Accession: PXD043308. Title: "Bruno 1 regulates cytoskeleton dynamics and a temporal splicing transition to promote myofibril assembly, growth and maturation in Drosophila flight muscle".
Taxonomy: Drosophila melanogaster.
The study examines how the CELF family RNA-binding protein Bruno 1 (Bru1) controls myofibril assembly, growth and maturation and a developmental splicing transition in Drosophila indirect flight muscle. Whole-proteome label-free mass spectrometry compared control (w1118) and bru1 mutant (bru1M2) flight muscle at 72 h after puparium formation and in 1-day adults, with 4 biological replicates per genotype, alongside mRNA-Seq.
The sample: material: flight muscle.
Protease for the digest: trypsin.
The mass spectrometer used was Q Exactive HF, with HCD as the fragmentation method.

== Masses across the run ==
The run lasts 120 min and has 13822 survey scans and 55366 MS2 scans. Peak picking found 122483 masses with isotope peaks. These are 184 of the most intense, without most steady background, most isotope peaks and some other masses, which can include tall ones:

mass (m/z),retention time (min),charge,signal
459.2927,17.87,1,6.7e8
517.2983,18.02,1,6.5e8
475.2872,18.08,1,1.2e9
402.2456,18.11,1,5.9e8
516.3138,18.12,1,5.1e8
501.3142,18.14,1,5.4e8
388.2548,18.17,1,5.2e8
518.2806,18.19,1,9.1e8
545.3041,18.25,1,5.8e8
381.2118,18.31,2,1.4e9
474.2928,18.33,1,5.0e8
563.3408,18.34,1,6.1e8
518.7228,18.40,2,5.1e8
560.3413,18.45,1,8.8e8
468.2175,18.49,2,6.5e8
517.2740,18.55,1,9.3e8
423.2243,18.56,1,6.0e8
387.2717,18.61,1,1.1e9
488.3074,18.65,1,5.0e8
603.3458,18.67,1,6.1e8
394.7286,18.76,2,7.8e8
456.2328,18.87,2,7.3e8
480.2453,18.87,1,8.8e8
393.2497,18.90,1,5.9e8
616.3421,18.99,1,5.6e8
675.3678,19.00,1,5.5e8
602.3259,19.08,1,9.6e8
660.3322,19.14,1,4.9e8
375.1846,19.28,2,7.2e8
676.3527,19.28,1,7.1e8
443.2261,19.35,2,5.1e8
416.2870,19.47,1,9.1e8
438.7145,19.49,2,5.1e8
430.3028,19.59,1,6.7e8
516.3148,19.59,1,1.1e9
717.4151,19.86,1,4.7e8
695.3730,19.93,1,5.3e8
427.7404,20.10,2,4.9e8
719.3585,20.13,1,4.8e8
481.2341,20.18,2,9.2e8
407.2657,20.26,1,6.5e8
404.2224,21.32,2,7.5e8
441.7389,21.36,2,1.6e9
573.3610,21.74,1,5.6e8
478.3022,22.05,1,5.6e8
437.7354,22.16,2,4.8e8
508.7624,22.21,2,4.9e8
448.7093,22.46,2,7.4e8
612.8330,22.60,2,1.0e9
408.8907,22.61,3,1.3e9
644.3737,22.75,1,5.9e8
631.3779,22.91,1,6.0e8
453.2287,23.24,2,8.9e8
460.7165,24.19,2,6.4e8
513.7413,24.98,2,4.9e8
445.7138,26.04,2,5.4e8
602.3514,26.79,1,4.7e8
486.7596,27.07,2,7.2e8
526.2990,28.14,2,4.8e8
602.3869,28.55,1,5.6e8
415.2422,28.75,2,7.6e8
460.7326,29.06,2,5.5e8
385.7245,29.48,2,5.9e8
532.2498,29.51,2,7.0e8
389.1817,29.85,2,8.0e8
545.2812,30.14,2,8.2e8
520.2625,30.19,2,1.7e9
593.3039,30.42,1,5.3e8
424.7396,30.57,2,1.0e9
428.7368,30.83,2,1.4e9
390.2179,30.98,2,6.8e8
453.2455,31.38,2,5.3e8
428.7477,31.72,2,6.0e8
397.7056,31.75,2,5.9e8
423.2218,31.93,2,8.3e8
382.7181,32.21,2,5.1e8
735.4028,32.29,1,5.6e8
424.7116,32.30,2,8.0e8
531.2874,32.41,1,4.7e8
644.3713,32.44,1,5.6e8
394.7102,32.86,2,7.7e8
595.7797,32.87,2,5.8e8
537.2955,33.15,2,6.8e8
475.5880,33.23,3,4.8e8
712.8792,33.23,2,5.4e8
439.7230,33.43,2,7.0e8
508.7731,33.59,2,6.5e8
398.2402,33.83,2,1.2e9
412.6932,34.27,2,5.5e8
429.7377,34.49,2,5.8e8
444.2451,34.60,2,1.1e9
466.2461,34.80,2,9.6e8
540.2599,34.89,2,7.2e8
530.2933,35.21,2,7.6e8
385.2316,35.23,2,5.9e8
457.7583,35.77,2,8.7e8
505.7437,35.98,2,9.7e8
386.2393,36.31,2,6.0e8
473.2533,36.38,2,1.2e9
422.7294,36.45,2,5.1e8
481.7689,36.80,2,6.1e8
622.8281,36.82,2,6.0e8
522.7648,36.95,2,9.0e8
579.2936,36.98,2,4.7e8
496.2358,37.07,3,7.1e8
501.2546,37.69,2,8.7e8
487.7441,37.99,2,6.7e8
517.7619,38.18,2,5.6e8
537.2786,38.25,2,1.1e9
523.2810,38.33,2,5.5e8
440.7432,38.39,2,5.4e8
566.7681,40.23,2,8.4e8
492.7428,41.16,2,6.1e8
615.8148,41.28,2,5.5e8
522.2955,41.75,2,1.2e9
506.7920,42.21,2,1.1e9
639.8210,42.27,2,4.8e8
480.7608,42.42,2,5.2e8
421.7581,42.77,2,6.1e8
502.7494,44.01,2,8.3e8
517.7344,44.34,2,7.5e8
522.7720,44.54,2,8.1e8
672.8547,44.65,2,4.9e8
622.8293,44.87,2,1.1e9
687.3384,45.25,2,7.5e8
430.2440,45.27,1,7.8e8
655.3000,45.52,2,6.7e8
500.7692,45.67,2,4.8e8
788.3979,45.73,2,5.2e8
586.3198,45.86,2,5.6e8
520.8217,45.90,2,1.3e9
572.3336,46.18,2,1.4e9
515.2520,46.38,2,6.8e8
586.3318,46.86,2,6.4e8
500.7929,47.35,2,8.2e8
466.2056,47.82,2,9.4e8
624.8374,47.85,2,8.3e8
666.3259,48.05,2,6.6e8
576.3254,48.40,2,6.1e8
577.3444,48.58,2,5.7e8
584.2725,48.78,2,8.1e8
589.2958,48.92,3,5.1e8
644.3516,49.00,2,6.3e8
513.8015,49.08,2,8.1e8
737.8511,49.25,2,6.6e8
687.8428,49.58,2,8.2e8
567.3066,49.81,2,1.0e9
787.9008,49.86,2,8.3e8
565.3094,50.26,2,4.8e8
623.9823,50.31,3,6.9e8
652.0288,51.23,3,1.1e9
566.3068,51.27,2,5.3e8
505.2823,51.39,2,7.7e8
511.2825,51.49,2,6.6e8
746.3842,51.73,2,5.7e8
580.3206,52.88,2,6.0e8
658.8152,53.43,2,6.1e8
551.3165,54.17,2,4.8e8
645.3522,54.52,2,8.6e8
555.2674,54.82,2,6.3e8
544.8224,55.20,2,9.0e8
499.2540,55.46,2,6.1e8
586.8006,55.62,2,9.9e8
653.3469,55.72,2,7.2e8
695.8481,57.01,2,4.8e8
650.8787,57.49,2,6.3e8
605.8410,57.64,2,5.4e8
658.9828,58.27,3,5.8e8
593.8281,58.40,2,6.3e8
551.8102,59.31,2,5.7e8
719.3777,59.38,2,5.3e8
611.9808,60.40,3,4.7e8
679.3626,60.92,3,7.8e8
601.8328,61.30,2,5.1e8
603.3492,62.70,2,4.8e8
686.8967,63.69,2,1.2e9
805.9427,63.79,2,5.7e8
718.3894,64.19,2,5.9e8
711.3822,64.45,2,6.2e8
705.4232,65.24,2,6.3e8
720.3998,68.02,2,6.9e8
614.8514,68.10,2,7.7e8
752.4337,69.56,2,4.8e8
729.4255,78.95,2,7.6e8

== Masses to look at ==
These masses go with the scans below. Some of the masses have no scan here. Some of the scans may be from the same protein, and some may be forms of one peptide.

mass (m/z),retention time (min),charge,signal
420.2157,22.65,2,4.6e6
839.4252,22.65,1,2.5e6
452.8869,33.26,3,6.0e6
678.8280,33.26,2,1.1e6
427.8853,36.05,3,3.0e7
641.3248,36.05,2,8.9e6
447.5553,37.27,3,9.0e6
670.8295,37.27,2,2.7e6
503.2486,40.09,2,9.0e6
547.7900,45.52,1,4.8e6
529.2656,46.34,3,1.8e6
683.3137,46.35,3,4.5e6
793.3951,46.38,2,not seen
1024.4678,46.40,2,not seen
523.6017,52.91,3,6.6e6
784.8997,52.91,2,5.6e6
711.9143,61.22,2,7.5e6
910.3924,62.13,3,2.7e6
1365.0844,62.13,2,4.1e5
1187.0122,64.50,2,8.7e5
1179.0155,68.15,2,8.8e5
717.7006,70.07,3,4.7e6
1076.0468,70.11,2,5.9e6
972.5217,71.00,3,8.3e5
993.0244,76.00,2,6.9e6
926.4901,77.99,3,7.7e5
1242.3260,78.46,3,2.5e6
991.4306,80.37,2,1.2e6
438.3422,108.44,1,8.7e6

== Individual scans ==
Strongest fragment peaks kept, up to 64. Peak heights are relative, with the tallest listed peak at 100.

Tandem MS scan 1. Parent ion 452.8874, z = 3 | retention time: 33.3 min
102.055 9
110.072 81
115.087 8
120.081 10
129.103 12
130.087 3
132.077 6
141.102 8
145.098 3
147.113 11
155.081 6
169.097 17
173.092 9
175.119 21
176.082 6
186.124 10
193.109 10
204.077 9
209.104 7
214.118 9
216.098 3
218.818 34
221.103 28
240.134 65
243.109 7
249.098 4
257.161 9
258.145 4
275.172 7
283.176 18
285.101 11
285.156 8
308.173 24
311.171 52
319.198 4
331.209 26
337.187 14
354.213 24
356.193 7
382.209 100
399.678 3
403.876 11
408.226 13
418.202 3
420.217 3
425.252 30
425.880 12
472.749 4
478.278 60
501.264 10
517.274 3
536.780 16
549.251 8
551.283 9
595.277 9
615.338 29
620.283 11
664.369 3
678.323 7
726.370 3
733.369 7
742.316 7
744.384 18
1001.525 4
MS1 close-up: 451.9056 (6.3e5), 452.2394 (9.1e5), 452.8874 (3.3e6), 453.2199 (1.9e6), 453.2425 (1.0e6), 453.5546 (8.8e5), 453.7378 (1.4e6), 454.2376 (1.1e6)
What each peak is: y1 +R = 175.12, y3 +GV = 331.21, y4 +F = 478.28, y5 +H = 615.34, y5^2+ = 308.17, y6 +E = 744.38, y8^2+ +SI = 472.75, y9 +G = 1001.53, y9^2+ = 501.26, y10^2+ +A = 536.78, y11^3+ +H = 403.88, b2 +M(ox)H = 285.10, b7 = 742.32, y2-17 = 257.16, y6-18 = 726.37, b2-64 = 221.10, b7-64 = 678.32, AGS internal = 216.10, GSI-18 internal = 240.13, GSI internal = 258.15, immonium E = 102.06, immonium H = 110.07, immonium F = 120.08
Candidates:
1) M(ox)HAGSIEHFGVR, probability 99%

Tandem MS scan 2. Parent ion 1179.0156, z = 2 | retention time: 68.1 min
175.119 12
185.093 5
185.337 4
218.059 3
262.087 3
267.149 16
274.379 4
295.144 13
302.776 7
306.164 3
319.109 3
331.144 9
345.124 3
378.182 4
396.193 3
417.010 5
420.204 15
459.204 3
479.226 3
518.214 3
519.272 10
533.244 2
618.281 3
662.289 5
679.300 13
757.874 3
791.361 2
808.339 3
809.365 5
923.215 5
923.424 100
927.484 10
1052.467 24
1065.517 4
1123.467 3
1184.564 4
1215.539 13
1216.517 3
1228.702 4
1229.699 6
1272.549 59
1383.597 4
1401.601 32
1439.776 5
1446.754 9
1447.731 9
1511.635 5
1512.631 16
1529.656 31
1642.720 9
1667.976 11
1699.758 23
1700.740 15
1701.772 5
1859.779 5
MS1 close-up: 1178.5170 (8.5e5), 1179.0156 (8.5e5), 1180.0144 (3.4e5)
What each peak is: y1 +R = 175.12, y2 +M = 306.16, y3 +N = 420.20, y4 +V = 519.27, y5 +C(cam) = 679.30, y7 +PF = 923.42, y8 +E = 1052.47, y9 +Y = 1215.54, y10 +G = 1272.55, y11 +E = 1401.60, y12 +Q = 1529.66, y13 +L = 1642.72, y14 +G = 1699.76, y15 +C(cam) = 1859.78, b2 +FF = 295.14, b3 +T = 396.19, y11-18 = 1383.60, y12-18 = 1511.64, b3-18 = 378.18, b4-18 = 479.23, b7-18 = 809.37, b13-18 = 1512.63, a2 = 267.15, C(cam)G internal = 218.06, TC(cam) internal = 262.09, TC(cam)G internal = 319.11, C(cam)GL internal = 331.14, C(cam)GLQ internal = 459.20
Candidates:
1) FFTTC(cam)GLQEGYEPFC(cam)VNMR as its M+1 isotope, probability 99%

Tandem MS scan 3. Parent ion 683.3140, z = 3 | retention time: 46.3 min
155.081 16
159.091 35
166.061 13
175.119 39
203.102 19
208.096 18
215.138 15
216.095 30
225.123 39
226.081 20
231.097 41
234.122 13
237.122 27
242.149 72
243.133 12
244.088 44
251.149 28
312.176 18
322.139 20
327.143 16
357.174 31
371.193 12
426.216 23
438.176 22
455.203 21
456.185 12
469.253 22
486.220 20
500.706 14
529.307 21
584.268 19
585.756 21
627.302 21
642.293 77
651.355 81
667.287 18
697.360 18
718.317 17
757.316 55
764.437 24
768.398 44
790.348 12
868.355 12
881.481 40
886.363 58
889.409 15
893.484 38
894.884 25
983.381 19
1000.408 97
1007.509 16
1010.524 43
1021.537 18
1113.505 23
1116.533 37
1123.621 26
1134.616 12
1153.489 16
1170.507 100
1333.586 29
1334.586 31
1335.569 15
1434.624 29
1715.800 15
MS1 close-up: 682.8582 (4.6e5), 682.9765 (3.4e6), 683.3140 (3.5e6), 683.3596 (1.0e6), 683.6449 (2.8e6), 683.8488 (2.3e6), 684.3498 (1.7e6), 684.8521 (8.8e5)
What each peak is: y1 +R = 175.12, y2 +H = 312.18, y3 +N = 426.22, y5 +SE = 642.29, y6 +D = 757.32, y7 +E = 886.36, y8 +N = 1000.41, y8^2+ = 500.71, y9 +L = 1113.51, y10 +G = 1170.51, y10^2+ = 585.76, y11 +Y = 1333.59, y11^2+ = 667.29, y12 +T = 1434.62, b2 +IQ = 242.15, y7-18 = 868.36, y8-17 = 983.38, y10-17 = 1153.49, y15-17^2+ = 894.88, b2-17 = 225.12, TYG internal = 322.14, LNE internal = 357.17, immonium W = 159.09, y11 M+1 = 1334.59
Candidates:
1) IQQGWTYGLNEDSENHR as its M+1 isotope, probability 85%
2) IQQ(deam)GWTYGLNEDSENHR, probability 10%

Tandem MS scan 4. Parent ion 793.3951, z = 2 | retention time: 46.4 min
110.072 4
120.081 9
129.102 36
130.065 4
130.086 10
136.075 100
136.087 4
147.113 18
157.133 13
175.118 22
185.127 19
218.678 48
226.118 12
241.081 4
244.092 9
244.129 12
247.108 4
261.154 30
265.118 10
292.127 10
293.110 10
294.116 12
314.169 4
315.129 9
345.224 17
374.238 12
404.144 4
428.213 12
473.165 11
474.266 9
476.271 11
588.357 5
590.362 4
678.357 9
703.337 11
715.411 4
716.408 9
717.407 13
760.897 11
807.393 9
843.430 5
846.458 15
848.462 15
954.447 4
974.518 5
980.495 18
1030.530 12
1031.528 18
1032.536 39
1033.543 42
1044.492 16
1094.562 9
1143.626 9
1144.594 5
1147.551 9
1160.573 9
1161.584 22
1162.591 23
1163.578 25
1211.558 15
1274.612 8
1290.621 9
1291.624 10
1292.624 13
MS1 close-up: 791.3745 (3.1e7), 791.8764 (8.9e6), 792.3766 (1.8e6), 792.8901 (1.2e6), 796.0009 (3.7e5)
What each peak is: y1 +K = 147.11, y2 +N = 261.15, y3 +L = 374.24, y8 = 1044.49, b2 +LA = 185.13, b3 +E = 314.17, b4 +N = 428.21, b6 +IH = 678.36, b7 +E = 807.39, b8 +M(ox) = 954.45, b10 +WA = 1211.56, y1-18 = 129.10, y1-17 = 130.09, y2-17 = 244.13, y7-64 = 843.43, y8-64 = 980.50, b10-64 = 1147.55, a2 = 157.13, p-64^2+ = 760.90, AEN internal = 315.13, immonium H = 110.07
Candidates:
1) LAENIHEM(ox)WALNK as its M+1 isotope, probability 99%

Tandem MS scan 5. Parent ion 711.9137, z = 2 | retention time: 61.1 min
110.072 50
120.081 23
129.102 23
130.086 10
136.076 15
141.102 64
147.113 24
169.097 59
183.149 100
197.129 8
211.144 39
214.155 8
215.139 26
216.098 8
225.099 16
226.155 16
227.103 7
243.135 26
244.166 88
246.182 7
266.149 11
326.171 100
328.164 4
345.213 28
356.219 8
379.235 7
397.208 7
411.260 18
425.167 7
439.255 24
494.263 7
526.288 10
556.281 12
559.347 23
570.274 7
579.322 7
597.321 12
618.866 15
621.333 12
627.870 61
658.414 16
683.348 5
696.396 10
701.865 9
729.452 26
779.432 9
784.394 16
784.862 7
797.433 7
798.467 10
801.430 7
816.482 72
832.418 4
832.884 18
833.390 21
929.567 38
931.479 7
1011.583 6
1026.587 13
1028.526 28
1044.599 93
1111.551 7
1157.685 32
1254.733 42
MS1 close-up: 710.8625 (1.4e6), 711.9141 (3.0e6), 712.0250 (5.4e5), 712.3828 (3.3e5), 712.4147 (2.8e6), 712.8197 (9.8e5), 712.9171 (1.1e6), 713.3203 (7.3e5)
What each peak is: y1 +K = 147.11, y2 +P = 244.17, y3 +T = 345.21, y5 +TL = 559.35, y6 +V = 658.41, y7 +A = 729.45, y8 +S = 816.48, y9 +L = 929.57, y10 +D = 1044.60, y11 +L = 1157.69, y12 +P = 1254.73, y12^2+ = 627.87, b2 +PA = 169.10, b3 +P = 266.15, b4 +L = 379.24, b5 +D = 494.26, y1-18 = 129.10, y1-17 = 130.09, y2-18 = 226.16, y8-18 = 798.47, y10-18 = 1026.59, y12-18^2+ = 618.87, a2 = 141.10, PL-28 internal = 183.15, TL-18 internal = 197.13, PL internal = 211.14, TL internal = 215.14, PLD internal = 326.17, APLD internal = 397.21, PLDL internal = 439.26, PLDLS internal = 526.29, PLDLSA internal = 597.32
Candidates:
1) PAPLDLSAVTLTPK, probability 99%

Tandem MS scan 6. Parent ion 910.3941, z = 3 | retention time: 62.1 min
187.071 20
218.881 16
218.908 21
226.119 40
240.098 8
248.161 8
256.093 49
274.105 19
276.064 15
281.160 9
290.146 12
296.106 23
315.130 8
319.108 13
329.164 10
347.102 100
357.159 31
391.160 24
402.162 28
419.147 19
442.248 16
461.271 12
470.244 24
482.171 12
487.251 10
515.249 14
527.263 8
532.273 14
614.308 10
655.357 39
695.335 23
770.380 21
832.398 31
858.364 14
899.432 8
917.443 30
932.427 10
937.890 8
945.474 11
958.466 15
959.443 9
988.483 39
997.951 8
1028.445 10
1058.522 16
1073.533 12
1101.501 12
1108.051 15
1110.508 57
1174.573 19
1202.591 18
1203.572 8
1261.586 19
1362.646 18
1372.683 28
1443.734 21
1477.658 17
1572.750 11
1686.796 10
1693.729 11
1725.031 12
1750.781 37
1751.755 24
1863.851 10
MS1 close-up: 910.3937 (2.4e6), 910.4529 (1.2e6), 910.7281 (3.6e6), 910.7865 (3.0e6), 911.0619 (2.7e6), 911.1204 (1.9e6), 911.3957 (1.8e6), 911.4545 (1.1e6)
What each peak is: y2 +TK = 248.16, y4 +NV = 461.27, y6 +GH = 655.36, y7 +D = 770.38, y8 +F = 917.44, y9 +A = 988.48, y10 +W = 1174.57, y11 +S = 1261.59, y12 +T = 1362.65, y13 +D = 1477.66, y15 +SE = 1693.73, y16 +G = 1750.78, y17 +L = 1863.85, y17^2+ = 932.43, y18^2+ +M = 997.95, y21^2+ +PGA = 1110.51, b2 +AD = 187.07, b3 +C(cam) = 347.10, y8-18 = 899.43, y21-18^2+ = 1101.50, a3 = 319.11, PGA internal = 226.12, DC(cam) internal = 276.06, PGAM internal = 357.16, AFDG internal = 391.16, PGAML internal = 470.24, PGAMLG internal = 527.26
Candidates:
1) ADC(cam)YPGAMLGSEDTSWAFDGHNVTK, probability 99%
Likely interfering peptide: SGEQIVTVTQNEAGLEQIHYLEDR [z=3] - b3 = 274.11, y2 = 290.15, b4 = 402.16, b5 = 515.25, y4 = 532.27, y5 = 695.34, y6 = 832.40, y7 = 945.47, y8 = 1073.53, y11 = 1372.68

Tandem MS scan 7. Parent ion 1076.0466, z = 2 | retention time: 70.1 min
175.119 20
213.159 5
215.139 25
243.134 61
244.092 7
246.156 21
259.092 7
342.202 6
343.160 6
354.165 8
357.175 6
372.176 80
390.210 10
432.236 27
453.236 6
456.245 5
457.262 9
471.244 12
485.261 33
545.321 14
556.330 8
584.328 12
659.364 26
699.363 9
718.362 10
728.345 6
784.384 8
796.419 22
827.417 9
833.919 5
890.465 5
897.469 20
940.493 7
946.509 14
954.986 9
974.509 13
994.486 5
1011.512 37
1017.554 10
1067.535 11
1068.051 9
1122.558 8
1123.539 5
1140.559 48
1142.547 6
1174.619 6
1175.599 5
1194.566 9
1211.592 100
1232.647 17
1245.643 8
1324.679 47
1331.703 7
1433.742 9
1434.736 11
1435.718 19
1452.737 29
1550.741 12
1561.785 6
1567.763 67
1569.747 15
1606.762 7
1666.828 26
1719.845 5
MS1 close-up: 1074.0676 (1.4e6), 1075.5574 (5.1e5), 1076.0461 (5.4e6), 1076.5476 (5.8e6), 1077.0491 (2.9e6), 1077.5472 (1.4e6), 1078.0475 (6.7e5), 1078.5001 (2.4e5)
What each peak is: y1 +R = 175.12, y2 +A = 246.16, y3 +W = 432.24, y4 +L = 545.32, y5 +N = 659.36, y6 +H = 796.42, y7 +T = 897.47, y8 +N = 1011.51, y10 +AE = 1211.59, y11 +L = 1324.68, y12 +Q = 1452.74, y13 +D = 1567.76, y13^2+ = 784.38, y14 +V = 1666.83, y14^2+ = 833.92, y15^2+ +L = 890.47, y16^2+ +E = 954.99, b2 +LE = 243.13, b3 +E = 372.18, b4 +L = 485.26, b5 +V = 584.33, b6 +D = 699.36, b7 +Q = 827.42, b8 +L = 940.49, b14 = 1606.76, b15 +L = 1719.85, y8-17 = 994.49, y10-17 = 1194.57, y12-18 = 1434.74, y12-17 = 1435.72, y12-17^2+ = 718.36, y13-17 = 1550.74, b3-18 = 354.17, b10-18 = 1122.56, a2 = 215.14, p-17^2+ = 1067.54, LV internal = 213.16, DQ internal = 244.09, EE internal = 259.09, ELV internal = 342.20, VDQ internal = 343.16, DQL internal = 357.18, LVDQ internal = 456.25, EELV internal = 471.24
Candidates:
1) LEELVDQLAENTHNLWAR, probability 99%
Likely interfering peptide: VASEDSGASTATVGLWIDAGSR [z=2] - y4 = 390.21, y9 = 974.51, y11 = 1174.62, y14 = 1433.74

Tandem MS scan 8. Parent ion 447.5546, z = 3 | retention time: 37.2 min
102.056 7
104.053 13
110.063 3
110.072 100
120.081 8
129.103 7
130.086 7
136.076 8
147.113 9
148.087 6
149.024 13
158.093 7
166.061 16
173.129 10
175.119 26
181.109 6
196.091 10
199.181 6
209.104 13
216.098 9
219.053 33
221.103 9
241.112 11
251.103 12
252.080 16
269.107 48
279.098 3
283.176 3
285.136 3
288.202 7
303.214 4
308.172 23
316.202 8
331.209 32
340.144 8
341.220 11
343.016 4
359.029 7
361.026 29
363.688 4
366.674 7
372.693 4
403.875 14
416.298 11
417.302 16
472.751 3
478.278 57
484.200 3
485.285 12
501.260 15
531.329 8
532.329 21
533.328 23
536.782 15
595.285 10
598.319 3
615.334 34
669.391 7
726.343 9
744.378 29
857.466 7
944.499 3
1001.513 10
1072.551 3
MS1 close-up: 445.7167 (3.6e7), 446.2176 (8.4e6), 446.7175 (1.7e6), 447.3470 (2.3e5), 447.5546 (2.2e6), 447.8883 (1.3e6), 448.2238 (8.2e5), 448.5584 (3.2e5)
Against scan 1, this peptide measures about 16.00 Da lighter. The peaks in common include that scan's y5, y5^2+, y6, y8^2+, y9, y9^2+, y10^2+ and y11^3+. Shifted by that mass: that scan's b2 to 269.11.
What each peak is: y1 +R = 175.12, y3 +GV = 331.21, y4 +F = 478.28, y5 +H = 615.33, y5^2+ = 308.17, y6 +E = 744.38, y6^2+ = 372.69, y7 +I = 857.47, y8 +S = 944.50, y8^2+ = 472.75, y9 +G = 1001.51, y9^2+ = 501.26, y10 +A = 1072.55, y10^2+ = 536.78, y11^3+ +H = 403.88, b2 +MH = 269.11, b3 +A = 340.14, b5 +GS = 484.20, y1-17 = 158.09, y6-18^2+ = 363.69, a2 = 241.11, HA-28 internal = 181.11, HA internal = 209.10, AGS internal = 216.10, HF internal = 285.14, immonium E = 102.06, immonium M = 104.05, immonium H = 110.07, immonium F = 120.08
Candidates:
1) MHAGSIEHFGVR, probability 99%

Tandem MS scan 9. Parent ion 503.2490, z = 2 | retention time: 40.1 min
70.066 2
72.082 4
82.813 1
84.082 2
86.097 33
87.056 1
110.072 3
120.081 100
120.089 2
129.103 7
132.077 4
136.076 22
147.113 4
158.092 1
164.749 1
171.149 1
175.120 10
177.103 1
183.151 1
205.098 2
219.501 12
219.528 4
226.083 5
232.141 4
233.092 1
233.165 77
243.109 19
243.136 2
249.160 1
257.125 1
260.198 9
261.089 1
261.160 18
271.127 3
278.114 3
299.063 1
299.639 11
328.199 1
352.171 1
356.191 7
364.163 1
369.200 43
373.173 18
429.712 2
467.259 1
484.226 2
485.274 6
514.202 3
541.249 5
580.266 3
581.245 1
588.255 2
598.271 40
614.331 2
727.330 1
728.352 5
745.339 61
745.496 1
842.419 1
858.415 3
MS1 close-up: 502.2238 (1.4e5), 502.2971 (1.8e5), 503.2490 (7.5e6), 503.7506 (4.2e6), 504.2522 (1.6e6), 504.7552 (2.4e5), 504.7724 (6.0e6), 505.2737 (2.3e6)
What each peak is: y1 +R = 175.12, y2 +G = 232.14, y3 +H = 369.20, y4 +D = 484.23, y5 +G = 541.25, y5^2+ = 271.13, y6 +G = 598.27, y6^2+ = 299.64, y7 +F = 745.34, y7^2+ = 373.17, y8^2+ +L = 429.71, b2 +FL = 261.16, y1-17 = 158.09, y3-17 = 352.17, y6-18 = 580.27, y6-17 = 581.25, y7-18 = 727.33, a2 = 233.17, FG-28 internal = 177.10, FG internal = 205.10, immonium L/I = 86.10, immonium H = 110.07, immonium F = 120.08
Candidates:
1) FLFGGDHGR, probability 99%

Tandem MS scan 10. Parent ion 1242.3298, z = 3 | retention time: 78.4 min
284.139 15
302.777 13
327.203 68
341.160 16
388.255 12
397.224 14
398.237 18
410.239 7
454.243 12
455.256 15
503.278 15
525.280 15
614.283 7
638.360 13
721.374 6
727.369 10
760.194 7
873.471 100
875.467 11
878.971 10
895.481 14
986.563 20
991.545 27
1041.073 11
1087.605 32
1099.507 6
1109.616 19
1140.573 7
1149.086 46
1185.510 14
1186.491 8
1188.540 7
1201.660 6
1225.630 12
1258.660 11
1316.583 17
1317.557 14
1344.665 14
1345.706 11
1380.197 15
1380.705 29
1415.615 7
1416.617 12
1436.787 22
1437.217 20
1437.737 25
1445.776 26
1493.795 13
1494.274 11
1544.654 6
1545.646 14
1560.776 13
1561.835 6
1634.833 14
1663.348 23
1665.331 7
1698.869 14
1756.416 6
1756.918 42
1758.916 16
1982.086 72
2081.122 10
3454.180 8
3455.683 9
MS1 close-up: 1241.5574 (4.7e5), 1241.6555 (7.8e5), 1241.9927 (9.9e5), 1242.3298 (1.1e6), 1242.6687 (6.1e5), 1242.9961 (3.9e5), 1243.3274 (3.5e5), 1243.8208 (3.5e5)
What each peak is: y3 +QIK = 388.26, y4 +D = 503.28, y8 = 873.47, y9 +L = 986.56, y10 +T = 1087.61, y14 = 1445.78, y17 +PVD = 1756.92, y17^2+ = 878.97, y19 +PK = 1982.09, y19^2+ = 991.55, y20 +V = 2081.12, y20^2+ = 1041.07, y26^2+ = 1380.20, y30^2+ = 1634.83, y31^2+ +G = 1663.35, y32^2+ +A = 1698.87, b3 +NVL = 327.20, b4 +A = 398.24, b5 +G = 455.26, b7-17 = 721.37, PW internal = 284.14, GPW internal = 341.16, PWL internal = 397.22, GPWL internal = 454.24, y26^2+ M+1 = 1380.71
Candidates:
1) NVLAGPWLIEDDTAFVPKPVDTTGVTLPSSVDQIK as its M+2 isotope, probability 90%

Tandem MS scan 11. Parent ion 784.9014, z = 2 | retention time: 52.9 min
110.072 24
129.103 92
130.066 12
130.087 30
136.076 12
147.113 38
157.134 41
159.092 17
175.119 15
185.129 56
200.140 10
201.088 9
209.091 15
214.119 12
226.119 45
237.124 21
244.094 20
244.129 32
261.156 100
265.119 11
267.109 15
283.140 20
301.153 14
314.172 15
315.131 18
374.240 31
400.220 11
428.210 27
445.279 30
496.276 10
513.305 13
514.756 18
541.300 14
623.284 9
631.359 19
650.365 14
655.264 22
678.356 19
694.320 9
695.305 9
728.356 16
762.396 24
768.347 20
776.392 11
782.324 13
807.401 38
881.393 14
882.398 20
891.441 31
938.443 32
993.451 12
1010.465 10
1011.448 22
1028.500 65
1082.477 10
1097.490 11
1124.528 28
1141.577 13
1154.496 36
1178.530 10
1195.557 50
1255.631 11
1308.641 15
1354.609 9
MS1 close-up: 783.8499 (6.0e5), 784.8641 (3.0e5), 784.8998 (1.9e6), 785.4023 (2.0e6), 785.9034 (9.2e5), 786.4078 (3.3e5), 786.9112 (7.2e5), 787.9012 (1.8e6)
What each peak is: y1 +K = 147.11, y2 +N = 261.16, y3 +L = 374.24, y4 +A = 445.28, y5 +W = 631.36, y6 +M = 762.40, y7 +E = 891.44, y8 +H = 1028.50, y8^2+ = 514.76, y9 +I = 1141.58, y10 +N = 1255.63, y12^2+ +AE = 728.36, b2 +LA = 185.13, b3 +E = 314.17, b4 +N = 428.21, b5 +I = 541.30, b6 +H = 678.36, b7 +E = 807.40, b8 +M = 938.44, b9 +W = 1124.53, b10 +A = 1195.56, b11 +L = 1308.64, y1-18 = 129.10, y1-17 = 130.09, y2-17 = 244.13, b10-17 = 1178.53, a2 = 157.13, a4 = 400.22, a5 = 513.31, a6 = 650.37, p-17^2+ = 776.39, AE internal = 201.09, EN internal = 244.09, HE internal = 267.11, AEN internal = 315.13, immonium H = 110.07, immonium W = 159.09
Candidates:
1) LAENIHEMWALNK, probability 99%
Likely interfering peptide: VNSLGSEVSDEFER [z=2] - y1 = 175.12, b2 = 214.12, b3 = 301.15, y5 = 695.31, y10 = 1154.50, y12 = 1354.61

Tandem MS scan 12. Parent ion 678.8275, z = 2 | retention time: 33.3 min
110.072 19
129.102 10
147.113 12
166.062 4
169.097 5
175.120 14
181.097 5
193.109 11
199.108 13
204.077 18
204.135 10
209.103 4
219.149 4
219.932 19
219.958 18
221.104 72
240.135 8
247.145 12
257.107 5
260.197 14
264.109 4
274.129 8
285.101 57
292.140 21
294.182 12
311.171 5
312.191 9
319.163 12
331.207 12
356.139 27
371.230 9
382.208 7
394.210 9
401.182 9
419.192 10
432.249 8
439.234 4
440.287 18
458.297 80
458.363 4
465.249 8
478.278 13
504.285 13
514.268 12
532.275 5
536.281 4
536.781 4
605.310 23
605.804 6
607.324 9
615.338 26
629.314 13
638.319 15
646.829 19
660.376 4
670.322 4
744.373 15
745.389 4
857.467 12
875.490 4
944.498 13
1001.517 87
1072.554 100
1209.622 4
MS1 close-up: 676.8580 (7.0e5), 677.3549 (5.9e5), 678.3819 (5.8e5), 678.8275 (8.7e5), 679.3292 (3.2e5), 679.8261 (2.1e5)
The same neutral mass as scan 1, in a different charge state and at about the same time. The peaks in common include that scan's b2, y1, y3, y4, y5, y6, y9 and y10^2+.
What each peak is: y1 +R = 175.12, y3 +GV = 331.21, y4 +F = 478.28, y5 +H = 615.34, y6 +E = 744.37, y7 +I = 857.47, y8 +S = 944.50, y9 +G = 1001.52, y10 +A = 1072.55, y10^2+ = 536.78, y11 +H = 1209.62, y11^2+ = 605.31, b2 +M(ox)H = 285.10, b3 +A = 356.14, b2-64 = 221.10, b3-64 = 292.14, a2 = 257.11, p-64^2+ = 646.83, p-17^2+ = 670.32, HA internal = 209.10, immonium H = 110.07
Candidates:
1) M(ox)HAGSIEHFGVR, probability 99%

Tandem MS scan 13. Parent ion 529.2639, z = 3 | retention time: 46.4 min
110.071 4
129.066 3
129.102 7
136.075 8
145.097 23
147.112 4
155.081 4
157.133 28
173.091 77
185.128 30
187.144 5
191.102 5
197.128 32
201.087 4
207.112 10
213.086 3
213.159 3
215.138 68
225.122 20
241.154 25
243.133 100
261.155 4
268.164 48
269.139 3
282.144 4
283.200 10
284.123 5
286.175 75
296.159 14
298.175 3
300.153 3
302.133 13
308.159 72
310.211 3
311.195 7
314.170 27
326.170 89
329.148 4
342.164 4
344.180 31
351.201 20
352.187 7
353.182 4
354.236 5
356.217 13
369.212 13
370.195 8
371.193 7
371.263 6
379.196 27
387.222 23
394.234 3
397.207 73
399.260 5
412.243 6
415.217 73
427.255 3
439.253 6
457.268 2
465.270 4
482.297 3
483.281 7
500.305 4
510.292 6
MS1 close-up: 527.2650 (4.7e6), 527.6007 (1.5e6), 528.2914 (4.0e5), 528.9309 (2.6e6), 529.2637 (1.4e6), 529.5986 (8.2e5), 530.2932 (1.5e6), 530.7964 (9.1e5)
What each peak is: nothing assigned
Candidates: no reliable match

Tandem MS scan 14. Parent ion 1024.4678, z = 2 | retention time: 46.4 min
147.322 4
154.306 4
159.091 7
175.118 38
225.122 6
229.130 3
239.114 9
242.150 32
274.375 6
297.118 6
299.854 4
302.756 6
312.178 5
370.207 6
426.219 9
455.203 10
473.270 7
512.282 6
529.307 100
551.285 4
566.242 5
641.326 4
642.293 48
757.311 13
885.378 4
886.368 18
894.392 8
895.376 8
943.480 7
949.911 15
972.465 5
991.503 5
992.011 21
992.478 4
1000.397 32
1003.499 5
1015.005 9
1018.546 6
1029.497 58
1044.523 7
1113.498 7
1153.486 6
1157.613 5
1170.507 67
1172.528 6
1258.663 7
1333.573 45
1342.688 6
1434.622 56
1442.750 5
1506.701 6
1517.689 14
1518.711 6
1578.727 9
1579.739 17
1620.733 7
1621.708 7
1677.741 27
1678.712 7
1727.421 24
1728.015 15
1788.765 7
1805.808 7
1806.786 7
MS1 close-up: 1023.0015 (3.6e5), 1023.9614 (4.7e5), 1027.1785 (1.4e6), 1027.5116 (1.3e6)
What each peak is: y1 +R = 175.12, y2 +H = 312.18, y3 +N = 426.22, y5 +SE = 642.29, y6 +D = 757.31, y7 +E = 886.37, y8 +N = 1000.40, y9 +L = 1113.50, y10 +G = 1170.51, y11 +Y = 1333.57, y12 +T = 1434.62, y14 +GW = 1677.74, y15 +Q = 1805.81, b2 +IQ = 242.15, b3 +Q = 370.21, b14 = 1621.71, y10-17 = 1153.49, y15-17 = 1788.77, y15-18^2+ = 894.39, b2-17 = 225.12, b9-18 = 1029.50, immonium W = 159.09
Candidates:
1) IQQGWTYGLNEDSENHR as its M+1 isotope, probability 99%

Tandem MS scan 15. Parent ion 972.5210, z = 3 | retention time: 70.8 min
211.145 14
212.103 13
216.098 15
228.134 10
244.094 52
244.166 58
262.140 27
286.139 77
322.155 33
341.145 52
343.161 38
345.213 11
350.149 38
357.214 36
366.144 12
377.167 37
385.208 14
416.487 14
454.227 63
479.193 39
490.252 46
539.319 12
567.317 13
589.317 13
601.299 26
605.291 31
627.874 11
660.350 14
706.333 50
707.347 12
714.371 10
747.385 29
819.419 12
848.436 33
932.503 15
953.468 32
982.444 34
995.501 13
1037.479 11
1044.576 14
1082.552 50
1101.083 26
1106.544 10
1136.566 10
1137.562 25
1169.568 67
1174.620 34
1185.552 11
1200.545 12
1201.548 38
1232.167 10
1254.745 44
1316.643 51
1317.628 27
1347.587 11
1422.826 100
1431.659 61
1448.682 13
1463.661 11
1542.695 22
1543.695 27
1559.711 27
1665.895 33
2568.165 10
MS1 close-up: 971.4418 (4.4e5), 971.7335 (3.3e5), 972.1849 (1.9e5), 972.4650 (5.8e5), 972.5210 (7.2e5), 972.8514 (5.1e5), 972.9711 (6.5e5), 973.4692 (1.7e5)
What each peak is: y2 +PK = 244.17, y3 +T = 345.21, y10 = 1044.58, y12 +PL = 1254.75, y12^2+ = 627.87, y14 +PA = 1422.83, y21^2+ = 1101.08, y22^2+ +F = 1174.62, b2 +LP = 211.15, b4 +NE = 454.23, b5 +I = 567.32, b6 +F = 714.37, b11 = 1201.55, b12-17 = 1347.59, a5 = 539.32, PNE internal = 341.15, PNEIF internal = 601.30
Candidates:
1) LPNEIFMQGNGYKPAPLDLSAVTLTPK as its M+1 isotope, probability 90%

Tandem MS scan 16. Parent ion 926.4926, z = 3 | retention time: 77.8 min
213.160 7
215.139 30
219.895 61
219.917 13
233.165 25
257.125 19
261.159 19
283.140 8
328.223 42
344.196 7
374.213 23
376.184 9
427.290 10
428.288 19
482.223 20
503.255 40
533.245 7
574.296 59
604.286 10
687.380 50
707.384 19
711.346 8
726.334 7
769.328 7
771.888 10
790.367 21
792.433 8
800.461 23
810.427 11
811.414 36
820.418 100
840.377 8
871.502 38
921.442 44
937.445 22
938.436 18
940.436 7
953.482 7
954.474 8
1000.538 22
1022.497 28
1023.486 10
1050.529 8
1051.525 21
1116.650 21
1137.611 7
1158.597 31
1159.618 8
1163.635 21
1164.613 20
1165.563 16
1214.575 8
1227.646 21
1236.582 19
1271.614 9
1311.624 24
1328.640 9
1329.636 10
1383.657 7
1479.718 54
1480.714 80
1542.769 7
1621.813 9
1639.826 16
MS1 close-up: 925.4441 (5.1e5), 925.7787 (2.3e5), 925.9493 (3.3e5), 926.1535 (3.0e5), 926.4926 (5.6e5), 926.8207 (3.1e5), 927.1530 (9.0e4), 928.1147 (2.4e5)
What each peak is: y3 +AQR = 374.21, y4 +E = 503.26, y5 +A = 574.30, y6 +L = 687.38, y6^2+ = 344.20, y7 +L = 800.46, y8 +A = 871.50, y9 +E = 1000.54, y11 +GT = 1158.60, y15 = 1542.77, y15^2+ = 771.89, y16 +P = 1639.83, y16^2+ = 820.42, b2 +TL = 215.14, b3 +L = 328.22, b4 +V = 427.29, b7 +YGY = 810.43, b10 +VLD = 1137.61, y16-18 = 1621.81, y16-18^2+ = 811.41, b7-18 = 792.43, LV internal = 213.16, PPTGE internal = 482.22
Candidates:
1) TLLVYGYVLDPPTGEGTEALLAEAQR as its M+1 isotope, probability 99%

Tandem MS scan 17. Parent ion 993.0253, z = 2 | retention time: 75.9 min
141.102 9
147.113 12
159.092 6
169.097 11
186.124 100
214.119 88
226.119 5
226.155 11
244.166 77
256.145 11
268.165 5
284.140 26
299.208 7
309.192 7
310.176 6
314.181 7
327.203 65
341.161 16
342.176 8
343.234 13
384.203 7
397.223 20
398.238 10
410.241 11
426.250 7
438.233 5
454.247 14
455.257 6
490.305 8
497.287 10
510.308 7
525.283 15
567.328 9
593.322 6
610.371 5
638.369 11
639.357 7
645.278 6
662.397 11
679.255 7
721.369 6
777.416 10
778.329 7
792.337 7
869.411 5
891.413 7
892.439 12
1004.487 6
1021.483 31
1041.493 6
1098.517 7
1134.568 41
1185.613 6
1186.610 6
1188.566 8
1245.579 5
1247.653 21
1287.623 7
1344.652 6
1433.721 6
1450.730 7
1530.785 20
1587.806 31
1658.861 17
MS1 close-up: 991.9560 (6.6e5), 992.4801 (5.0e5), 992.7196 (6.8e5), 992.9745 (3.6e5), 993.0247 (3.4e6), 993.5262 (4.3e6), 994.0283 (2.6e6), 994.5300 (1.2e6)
What each peak is: y1 +K = 147.11, y2 +P = 244.17, y3 +V = 343.23, y4 +F = 490.31, y7 +DTA = 777.42, y8 +D = 892.44, y9 +E = 1021.48, y10 +I = 1134.57, y11 +L = 1247.65, y12 +W = 1433.72, y13 +P = 1530.79, y14 +G = 1587.81, y15 +A = 1658.86, b2 +NV = 214.12, b3 +L = 327.20, b4 +A = 398.24, b5 +G = 455.26, y2-18 = 226.16, b3-18 = 309.19, b3-17 = 310.18, b5-17 = 438.23, b7-17 = 721.37, a2 = 186.12, a3 = 299.21, AGP internal = 226.12, PW-28 internal = 256.15, PW internal = 284.14, GPW internal = 341.16, PWL internal = 397.22, GPWL internal = 454.25, PWLI internal = 510.31, immonium W = 159.09
Candidates:
1) NVLAGPWLIEDDTAFVPK, probability 99%

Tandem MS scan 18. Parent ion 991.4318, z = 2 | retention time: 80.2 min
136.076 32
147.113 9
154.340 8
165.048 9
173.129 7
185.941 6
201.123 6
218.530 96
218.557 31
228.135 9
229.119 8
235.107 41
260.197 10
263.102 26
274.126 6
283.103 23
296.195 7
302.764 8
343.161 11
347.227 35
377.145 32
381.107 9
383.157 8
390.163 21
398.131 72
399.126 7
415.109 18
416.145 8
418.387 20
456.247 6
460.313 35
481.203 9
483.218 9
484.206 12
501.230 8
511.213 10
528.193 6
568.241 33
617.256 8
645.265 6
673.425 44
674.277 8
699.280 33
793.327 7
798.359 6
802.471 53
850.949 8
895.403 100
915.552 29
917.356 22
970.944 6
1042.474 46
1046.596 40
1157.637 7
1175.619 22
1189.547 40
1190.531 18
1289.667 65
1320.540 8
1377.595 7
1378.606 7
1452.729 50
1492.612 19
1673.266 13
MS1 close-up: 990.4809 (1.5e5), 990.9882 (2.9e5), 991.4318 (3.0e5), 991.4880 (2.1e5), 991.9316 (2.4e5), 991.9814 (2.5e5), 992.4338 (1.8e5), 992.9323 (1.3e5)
What each peak is: y1 +K = 147.11, y4 +C(cam)SS = 481.20, y5 +S = 568.24, y6 +M = 699.28, y7 +V = 798.36, y8 +P = 895.40, y9 +F = 1042.47, y10 +F = 1189.55, y12 +GM = 1377.60, y13 +D = 1492.61, b2 +DF = 263.10, b3 +N = 377.15, b7 = 793.33, a2 = 235.11, NLD internal = 343.16, y12 M+1 = 1378.61
Candidates:
1) DFNLDGMFFPVMSC(cam)SSK, probability 99%
Likely interfering peptide: EGNDLYNEMIEGGVISLK [z=2] - y2 = 260.20, y3 = 347.23, b4 = 416.15, y4 = 460.31, y7 = 673.43, y8 = 802.47, y9 = 915.55, y10 = 1046.60

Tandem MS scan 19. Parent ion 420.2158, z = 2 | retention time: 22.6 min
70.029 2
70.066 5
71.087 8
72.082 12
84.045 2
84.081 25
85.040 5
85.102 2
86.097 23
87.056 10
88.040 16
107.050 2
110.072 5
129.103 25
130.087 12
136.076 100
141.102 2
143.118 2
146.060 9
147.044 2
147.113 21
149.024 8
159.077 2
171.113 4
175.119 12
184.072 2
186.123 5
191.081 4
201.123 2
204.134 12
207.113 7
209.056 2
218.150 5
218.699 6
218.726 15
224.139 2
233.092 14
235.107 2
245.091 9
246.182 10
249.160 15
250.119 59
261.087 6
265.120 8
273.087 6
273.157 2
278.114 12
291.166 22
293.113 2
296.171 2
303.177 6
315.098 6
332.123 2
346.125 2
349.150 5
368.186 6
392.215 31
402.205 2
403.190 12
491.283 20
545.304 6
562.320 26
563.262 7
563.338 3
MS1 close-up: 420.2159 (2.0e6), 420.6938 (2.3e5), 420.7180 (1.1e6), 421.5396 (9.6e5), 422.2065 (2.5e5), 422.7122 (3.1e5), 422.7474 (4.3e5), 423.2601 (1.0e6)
What each peak is: y1 +K = 147.11, y2 +G = 204.13, y3 +S = 291.17, y4 +T = 392.22, y5 +V = 491.28, y6 +A = 562.32, b2 +NY = 278.11, b3 +A = 349.15, y1-18 = 129.10, y1-17 = 130.09, y2-18 = 186.12, y3-18 = 273.16, b2-17 = 261.09, b3-17 = 332.12, a1 = 87.06, a2 = 250.12, AV-28 internal = 143.12, AV internal = 171.11, VT internal = 201.12, YA-28 internal = 207.11, YA internal = 235.11, immonium V = 72.08, immonium K-17 = 84.08, immonium Y = 136.08
Candidates:
1) NYAVTSGK, probability 99%

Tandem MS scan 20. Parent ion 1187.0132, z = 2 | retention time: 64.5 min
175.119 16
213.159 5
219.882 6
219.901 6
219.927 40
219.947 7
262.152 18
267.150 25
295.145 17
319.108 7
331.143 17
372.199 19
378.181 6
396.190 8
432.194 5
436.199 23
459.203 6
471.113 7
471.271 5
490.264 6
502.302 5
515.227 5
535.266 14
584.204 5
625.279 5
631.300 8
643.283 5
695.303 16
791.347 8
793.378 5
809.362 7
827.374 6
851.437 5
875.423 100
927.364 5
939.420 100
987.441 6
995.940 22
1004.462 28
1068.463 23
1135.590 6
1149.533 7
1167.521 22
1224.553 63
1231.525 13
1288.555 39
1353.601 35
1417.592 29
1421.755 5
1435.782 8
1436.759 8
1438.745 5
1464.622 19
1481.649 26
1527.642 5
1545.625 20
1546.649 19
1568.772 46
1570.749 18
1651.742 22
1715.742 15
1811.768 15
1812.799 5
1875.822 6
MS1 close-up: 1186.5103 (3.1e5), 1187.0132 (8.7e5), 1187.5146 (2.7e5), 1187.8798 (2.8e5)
What each peak is: y1 +R = 175.12, y3 +NM(ox) = 436.20, y4 +V = 535.27, y5 +C(cam) = 695.30, y7 +PF = 939.42, y8 +E = 1068.46, y9 +Y = 1231.53, y10 +G = 1288.56, y11 +E = 1417.59, y14 +GLQ = 1715.74, b2 +FF = 295.15, b3 +T = 396.19, b7 = 827.37, y3-64 = 372.20, y4-64 = 471.27, y5-64 = 631.30, y7-64 = 875.42, y8-64 = 1004.46, y9-64 = 1167.52, y10-64 = 1224.55, y11-64 = 1353.60, y12-64 = 1481.65, y12-18 = 1527.64, b3-18 = 378.18, b7-18 = 809.36, a2 = 267.15, TC(cam)G internal = 319.11, C(cam)GL internal = 331.14, TC(cam)GL internal = 432.19, C(cam)GLQ internal = 459.20
Candidates:
1) FFTTC(cam)GLQEGYEPFC(cam)VNM(ox)R as its M+1 isotope, probability 99%

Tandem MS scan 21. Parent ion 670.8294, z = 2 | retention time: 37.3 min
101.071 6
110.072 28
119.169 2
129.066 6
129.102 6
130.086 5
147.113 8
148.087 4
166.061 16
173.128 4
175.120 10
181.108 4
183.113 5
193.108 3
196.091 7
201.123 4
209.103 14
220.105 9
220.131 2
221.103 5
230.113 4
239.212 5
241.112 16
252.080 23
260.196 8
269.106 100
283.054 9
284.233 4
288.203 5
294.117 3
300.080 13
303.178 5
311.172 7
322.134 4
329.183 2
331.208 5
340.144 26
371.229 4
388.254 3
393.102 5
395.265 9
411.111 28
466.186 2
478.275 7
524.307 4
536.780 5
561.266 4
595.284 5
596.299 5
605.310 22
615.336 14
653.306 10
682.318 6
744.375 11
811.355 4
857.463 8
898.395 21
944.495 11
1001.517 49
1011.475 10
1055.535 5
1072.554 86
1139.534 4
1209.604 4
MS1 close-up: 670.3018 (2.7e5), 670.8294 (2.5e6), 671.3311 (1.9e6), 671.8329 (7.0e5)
Same neutral mass as scan 8, in a different charge state and at about the same time. Shared peaks include that scan's y4, y5, y6, y7, y8, y9, y10 and y10^2+.
What each peak is: y1 +R = 175.12, y3 +GV = 331.21, y4 +F = 478.28, y5 +H = 615.34, y6 +E = 744.38, y7 +I = 857.46, y8 +S = 944.50, y9 +G = 1001.52, y10 +A = 1072.55, y10^2+ = 536.78, y11 +H = 1209.60, y11^2+ = 605.31, b2 +MH = 269.11, b3 +A = 340.14, y10-17 = 1055.54, y11-18^2+ = 596.30, b3-18 = 322.13, b5-18 = 466.19, a2 = 241.11, AG-28 internal = 101.07, AG internal = 129.07, SI-28 internal = 173.13, HA-28 internal = 181.11, SI-18 internal = 183.11, SI internal = 201.12, HA internal = 209.10, AGSI internal = 329.18, immonium H = 110.07
Candidates:
1) MHAGSIEHFGVR, probability 99%

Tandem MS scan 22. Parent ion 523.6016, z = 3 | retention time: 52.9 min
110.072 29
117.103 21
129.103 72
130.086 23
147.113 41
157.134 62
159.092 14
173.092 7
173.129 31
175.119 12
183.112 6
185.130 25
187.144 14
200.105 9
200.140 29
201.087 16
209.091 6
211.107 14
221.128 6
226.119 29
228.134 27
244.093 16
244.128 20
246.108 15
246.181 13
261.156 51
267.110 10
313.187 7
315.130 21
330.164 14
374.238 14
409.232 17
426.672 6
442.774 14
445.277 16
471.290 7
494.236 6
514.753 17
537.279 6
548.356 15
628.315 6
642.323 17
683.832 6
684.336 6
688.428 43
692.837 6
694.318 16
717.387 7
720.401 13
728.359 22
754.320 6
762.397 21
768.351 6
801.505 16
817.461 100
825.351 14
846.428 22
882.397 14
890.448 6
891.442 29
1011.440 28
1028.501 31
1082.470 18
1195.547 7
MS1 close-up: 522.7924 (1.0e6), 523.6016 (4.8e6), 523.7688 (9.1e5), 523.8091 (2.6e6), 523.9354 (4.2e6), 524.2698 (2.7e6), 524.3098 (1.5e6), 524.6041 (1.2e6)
The same neutral mass as scan 11, in a different charge state and at about the same time. Recurring here: scan 11's y2, y3, y4, y6, y7, y8, y8^2+ and y12^2+.
What each peak is: y1 +K = 147.11, y2 +N = 261.16, y3 +L = 374.24, y4 +A = 445.28, y6 +MW = 762.40, y7 +E = 891.44, y8 +H = 1028.50, y8^2+ = 514.75, y10^2+ +NI = 628.32, y11^2+ +E = 692.84, y12^2+ +A = 728.36, b2 +LA = 185.13, b10 = 1195.55, y1-18 = 129.10, y1-17 = 130.09, y2-17 = 244.13, y11-18^2+ = 683.83, a2 = 157.13, AEN internal = 315.13, ENIH internal = 494.24, immonium H = 110.07, immonium W = 159.09, y11-18^2+ M+1 = 684.34
Candidates:
1) LAENIHEMWALNK, probability 99%

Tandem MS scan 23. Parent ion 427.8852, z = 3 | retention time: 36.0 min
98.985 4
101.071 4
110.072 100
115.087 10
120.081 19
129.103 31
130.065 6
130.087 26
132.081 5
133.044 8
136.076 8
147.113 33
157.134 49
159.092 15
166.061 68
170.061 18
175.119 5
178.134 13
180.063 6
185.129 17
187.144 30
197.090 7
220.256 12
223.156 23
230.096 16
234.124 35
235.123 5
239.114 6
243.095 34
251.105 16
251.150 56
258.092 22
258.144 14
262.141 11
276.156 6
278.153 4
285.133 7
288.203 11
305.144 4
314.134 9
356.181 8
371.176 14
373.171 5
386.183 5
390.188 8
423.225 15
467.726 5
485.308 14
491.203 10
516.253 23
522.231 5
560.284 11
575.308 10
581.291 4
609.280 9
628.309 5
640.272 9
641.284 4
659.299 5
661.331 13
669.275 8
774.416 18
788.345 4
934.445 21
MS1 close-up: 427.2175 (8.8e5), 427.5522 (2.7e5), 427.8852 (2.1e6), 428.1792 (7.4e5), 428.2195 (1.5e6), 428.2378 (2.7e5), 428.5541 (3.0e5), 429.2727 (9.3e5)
What each peak is: y1 +K = 147.11, y2 +E = 276.16, y3 +F = 423.23, y4 +H = 560.28, y5 +T = 661.33, y6 +L = 774.42, y7 +C(cam) = 934.45, y7^2+ = 467.73, y8^2+ +P = 516.25, y9^3+ +H = 390.19, b2 +IH = 251.15, y1-18 = 129.10, y1-17 = 130.09, y2-18 = 258.14, a2 = 223.16, PC(cam)L internal = 371.18, THF internal = 386.18, PC(cam)LTH internal = 609.28, immonium H = 110.07, immonium F = 120.08, immonium C(cam) = 133.04
Candidates:
1) IHPC(cam)LTHFEK, probability 99%

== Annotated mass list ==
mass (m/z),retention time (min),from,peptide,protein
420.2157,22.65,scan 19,NYAVTSGK,RyR
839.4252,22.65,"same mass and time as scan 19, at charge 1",NYAVTSGK,RyR
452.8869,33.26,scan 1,M(ox)HAGSIEHFGVR,RyR
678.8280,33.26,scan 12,M(ox)HAGSIEHFGVR,RyR
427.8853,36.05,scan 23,IHPC(cam)LTHFEK,RyR
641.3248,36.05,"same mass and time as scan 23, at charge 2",IHPC(cam)LTHFEK,RyR
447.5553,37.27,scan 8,MHAGSIEHFGVR,RyR
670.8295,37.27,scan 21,MHAGSIEHFGVR,RyR
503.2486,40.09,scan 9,FLFGGDHGR,RyR
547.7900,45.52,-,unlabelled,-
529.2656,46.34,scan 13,unlabelled,-
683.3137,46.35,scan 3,IQQGWTYGLNEDSENHR as its M+1 isotope,RyR
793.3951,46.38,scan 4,LAENIHEM(ox)WALNK as its M+1 isotope,RyR
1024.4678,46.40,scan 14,IQQGWTYGLNEDSENHR as its M+1 isotope,RyR
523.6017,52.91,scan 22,LAENIHEMWALNK,RyR
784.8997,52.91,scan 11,LAENIHEMWALNK,RyR
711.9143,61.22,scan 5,PAPLDLSAVTLTPK,RyR
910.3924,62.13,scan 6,ADC(cam)YPGAMLGSEDTSWAFDGHNVTK,RyR
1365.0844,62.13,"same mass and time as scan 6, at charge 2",ADC(cam)YPGAMLGSEDTSWAFDGHNVTK,RyR
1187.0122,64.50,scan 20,FFTTC(cam)GLQEGYEPFC(cam)VNM(ox)R as its M+1 isotope,RyR
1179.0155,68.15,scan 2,FFTTC(cam)GLQEGYEPFC(cam)VNMR as its M+1 isotope,RyR
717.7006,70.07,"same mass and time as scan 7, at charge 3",LEELVDQLAENTHNLWAR,RyR
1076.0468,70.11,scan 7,LEELVDQLAENTHNLWAR,RyR
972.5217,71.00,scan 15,LPNEIFMQGNGYKPAPLDLSAVTLTPK as its M+1 isotope,RyR
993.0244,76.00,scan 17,NVLAGPWLIEDDTAFVPK,RyR
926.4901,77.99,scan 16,TLLVYGYVLDPPTGEGTEALLAEAQR as its M+1 isotope,RyR
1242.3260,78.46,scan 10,NVLAGPWLIEDDTAFVPKPVDTTGVTLPSSVDQIK as its M+2 isotope,RyR
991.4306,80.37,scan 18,DFNLDGMFFPVMSC(cam)SSK,RyR
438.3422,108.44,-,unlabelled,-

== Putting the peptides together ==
- Scans 1, 2, 3, 4, 5, 6, 7, 8, 9, 10, 11, 12, 14, 15, 16, 17, 18, 19, 20, 21, 22 and 23: 15 peptides of Ryanodine receptor (RyR, Q24498). These scans cover residues 775-791, 796-804, 840-874, 877-889, 906-915, 956-1000, 1003-1019, 1047-1072, 1086-1093, 1113-1149 and 1221-1239 of its 5127 residues.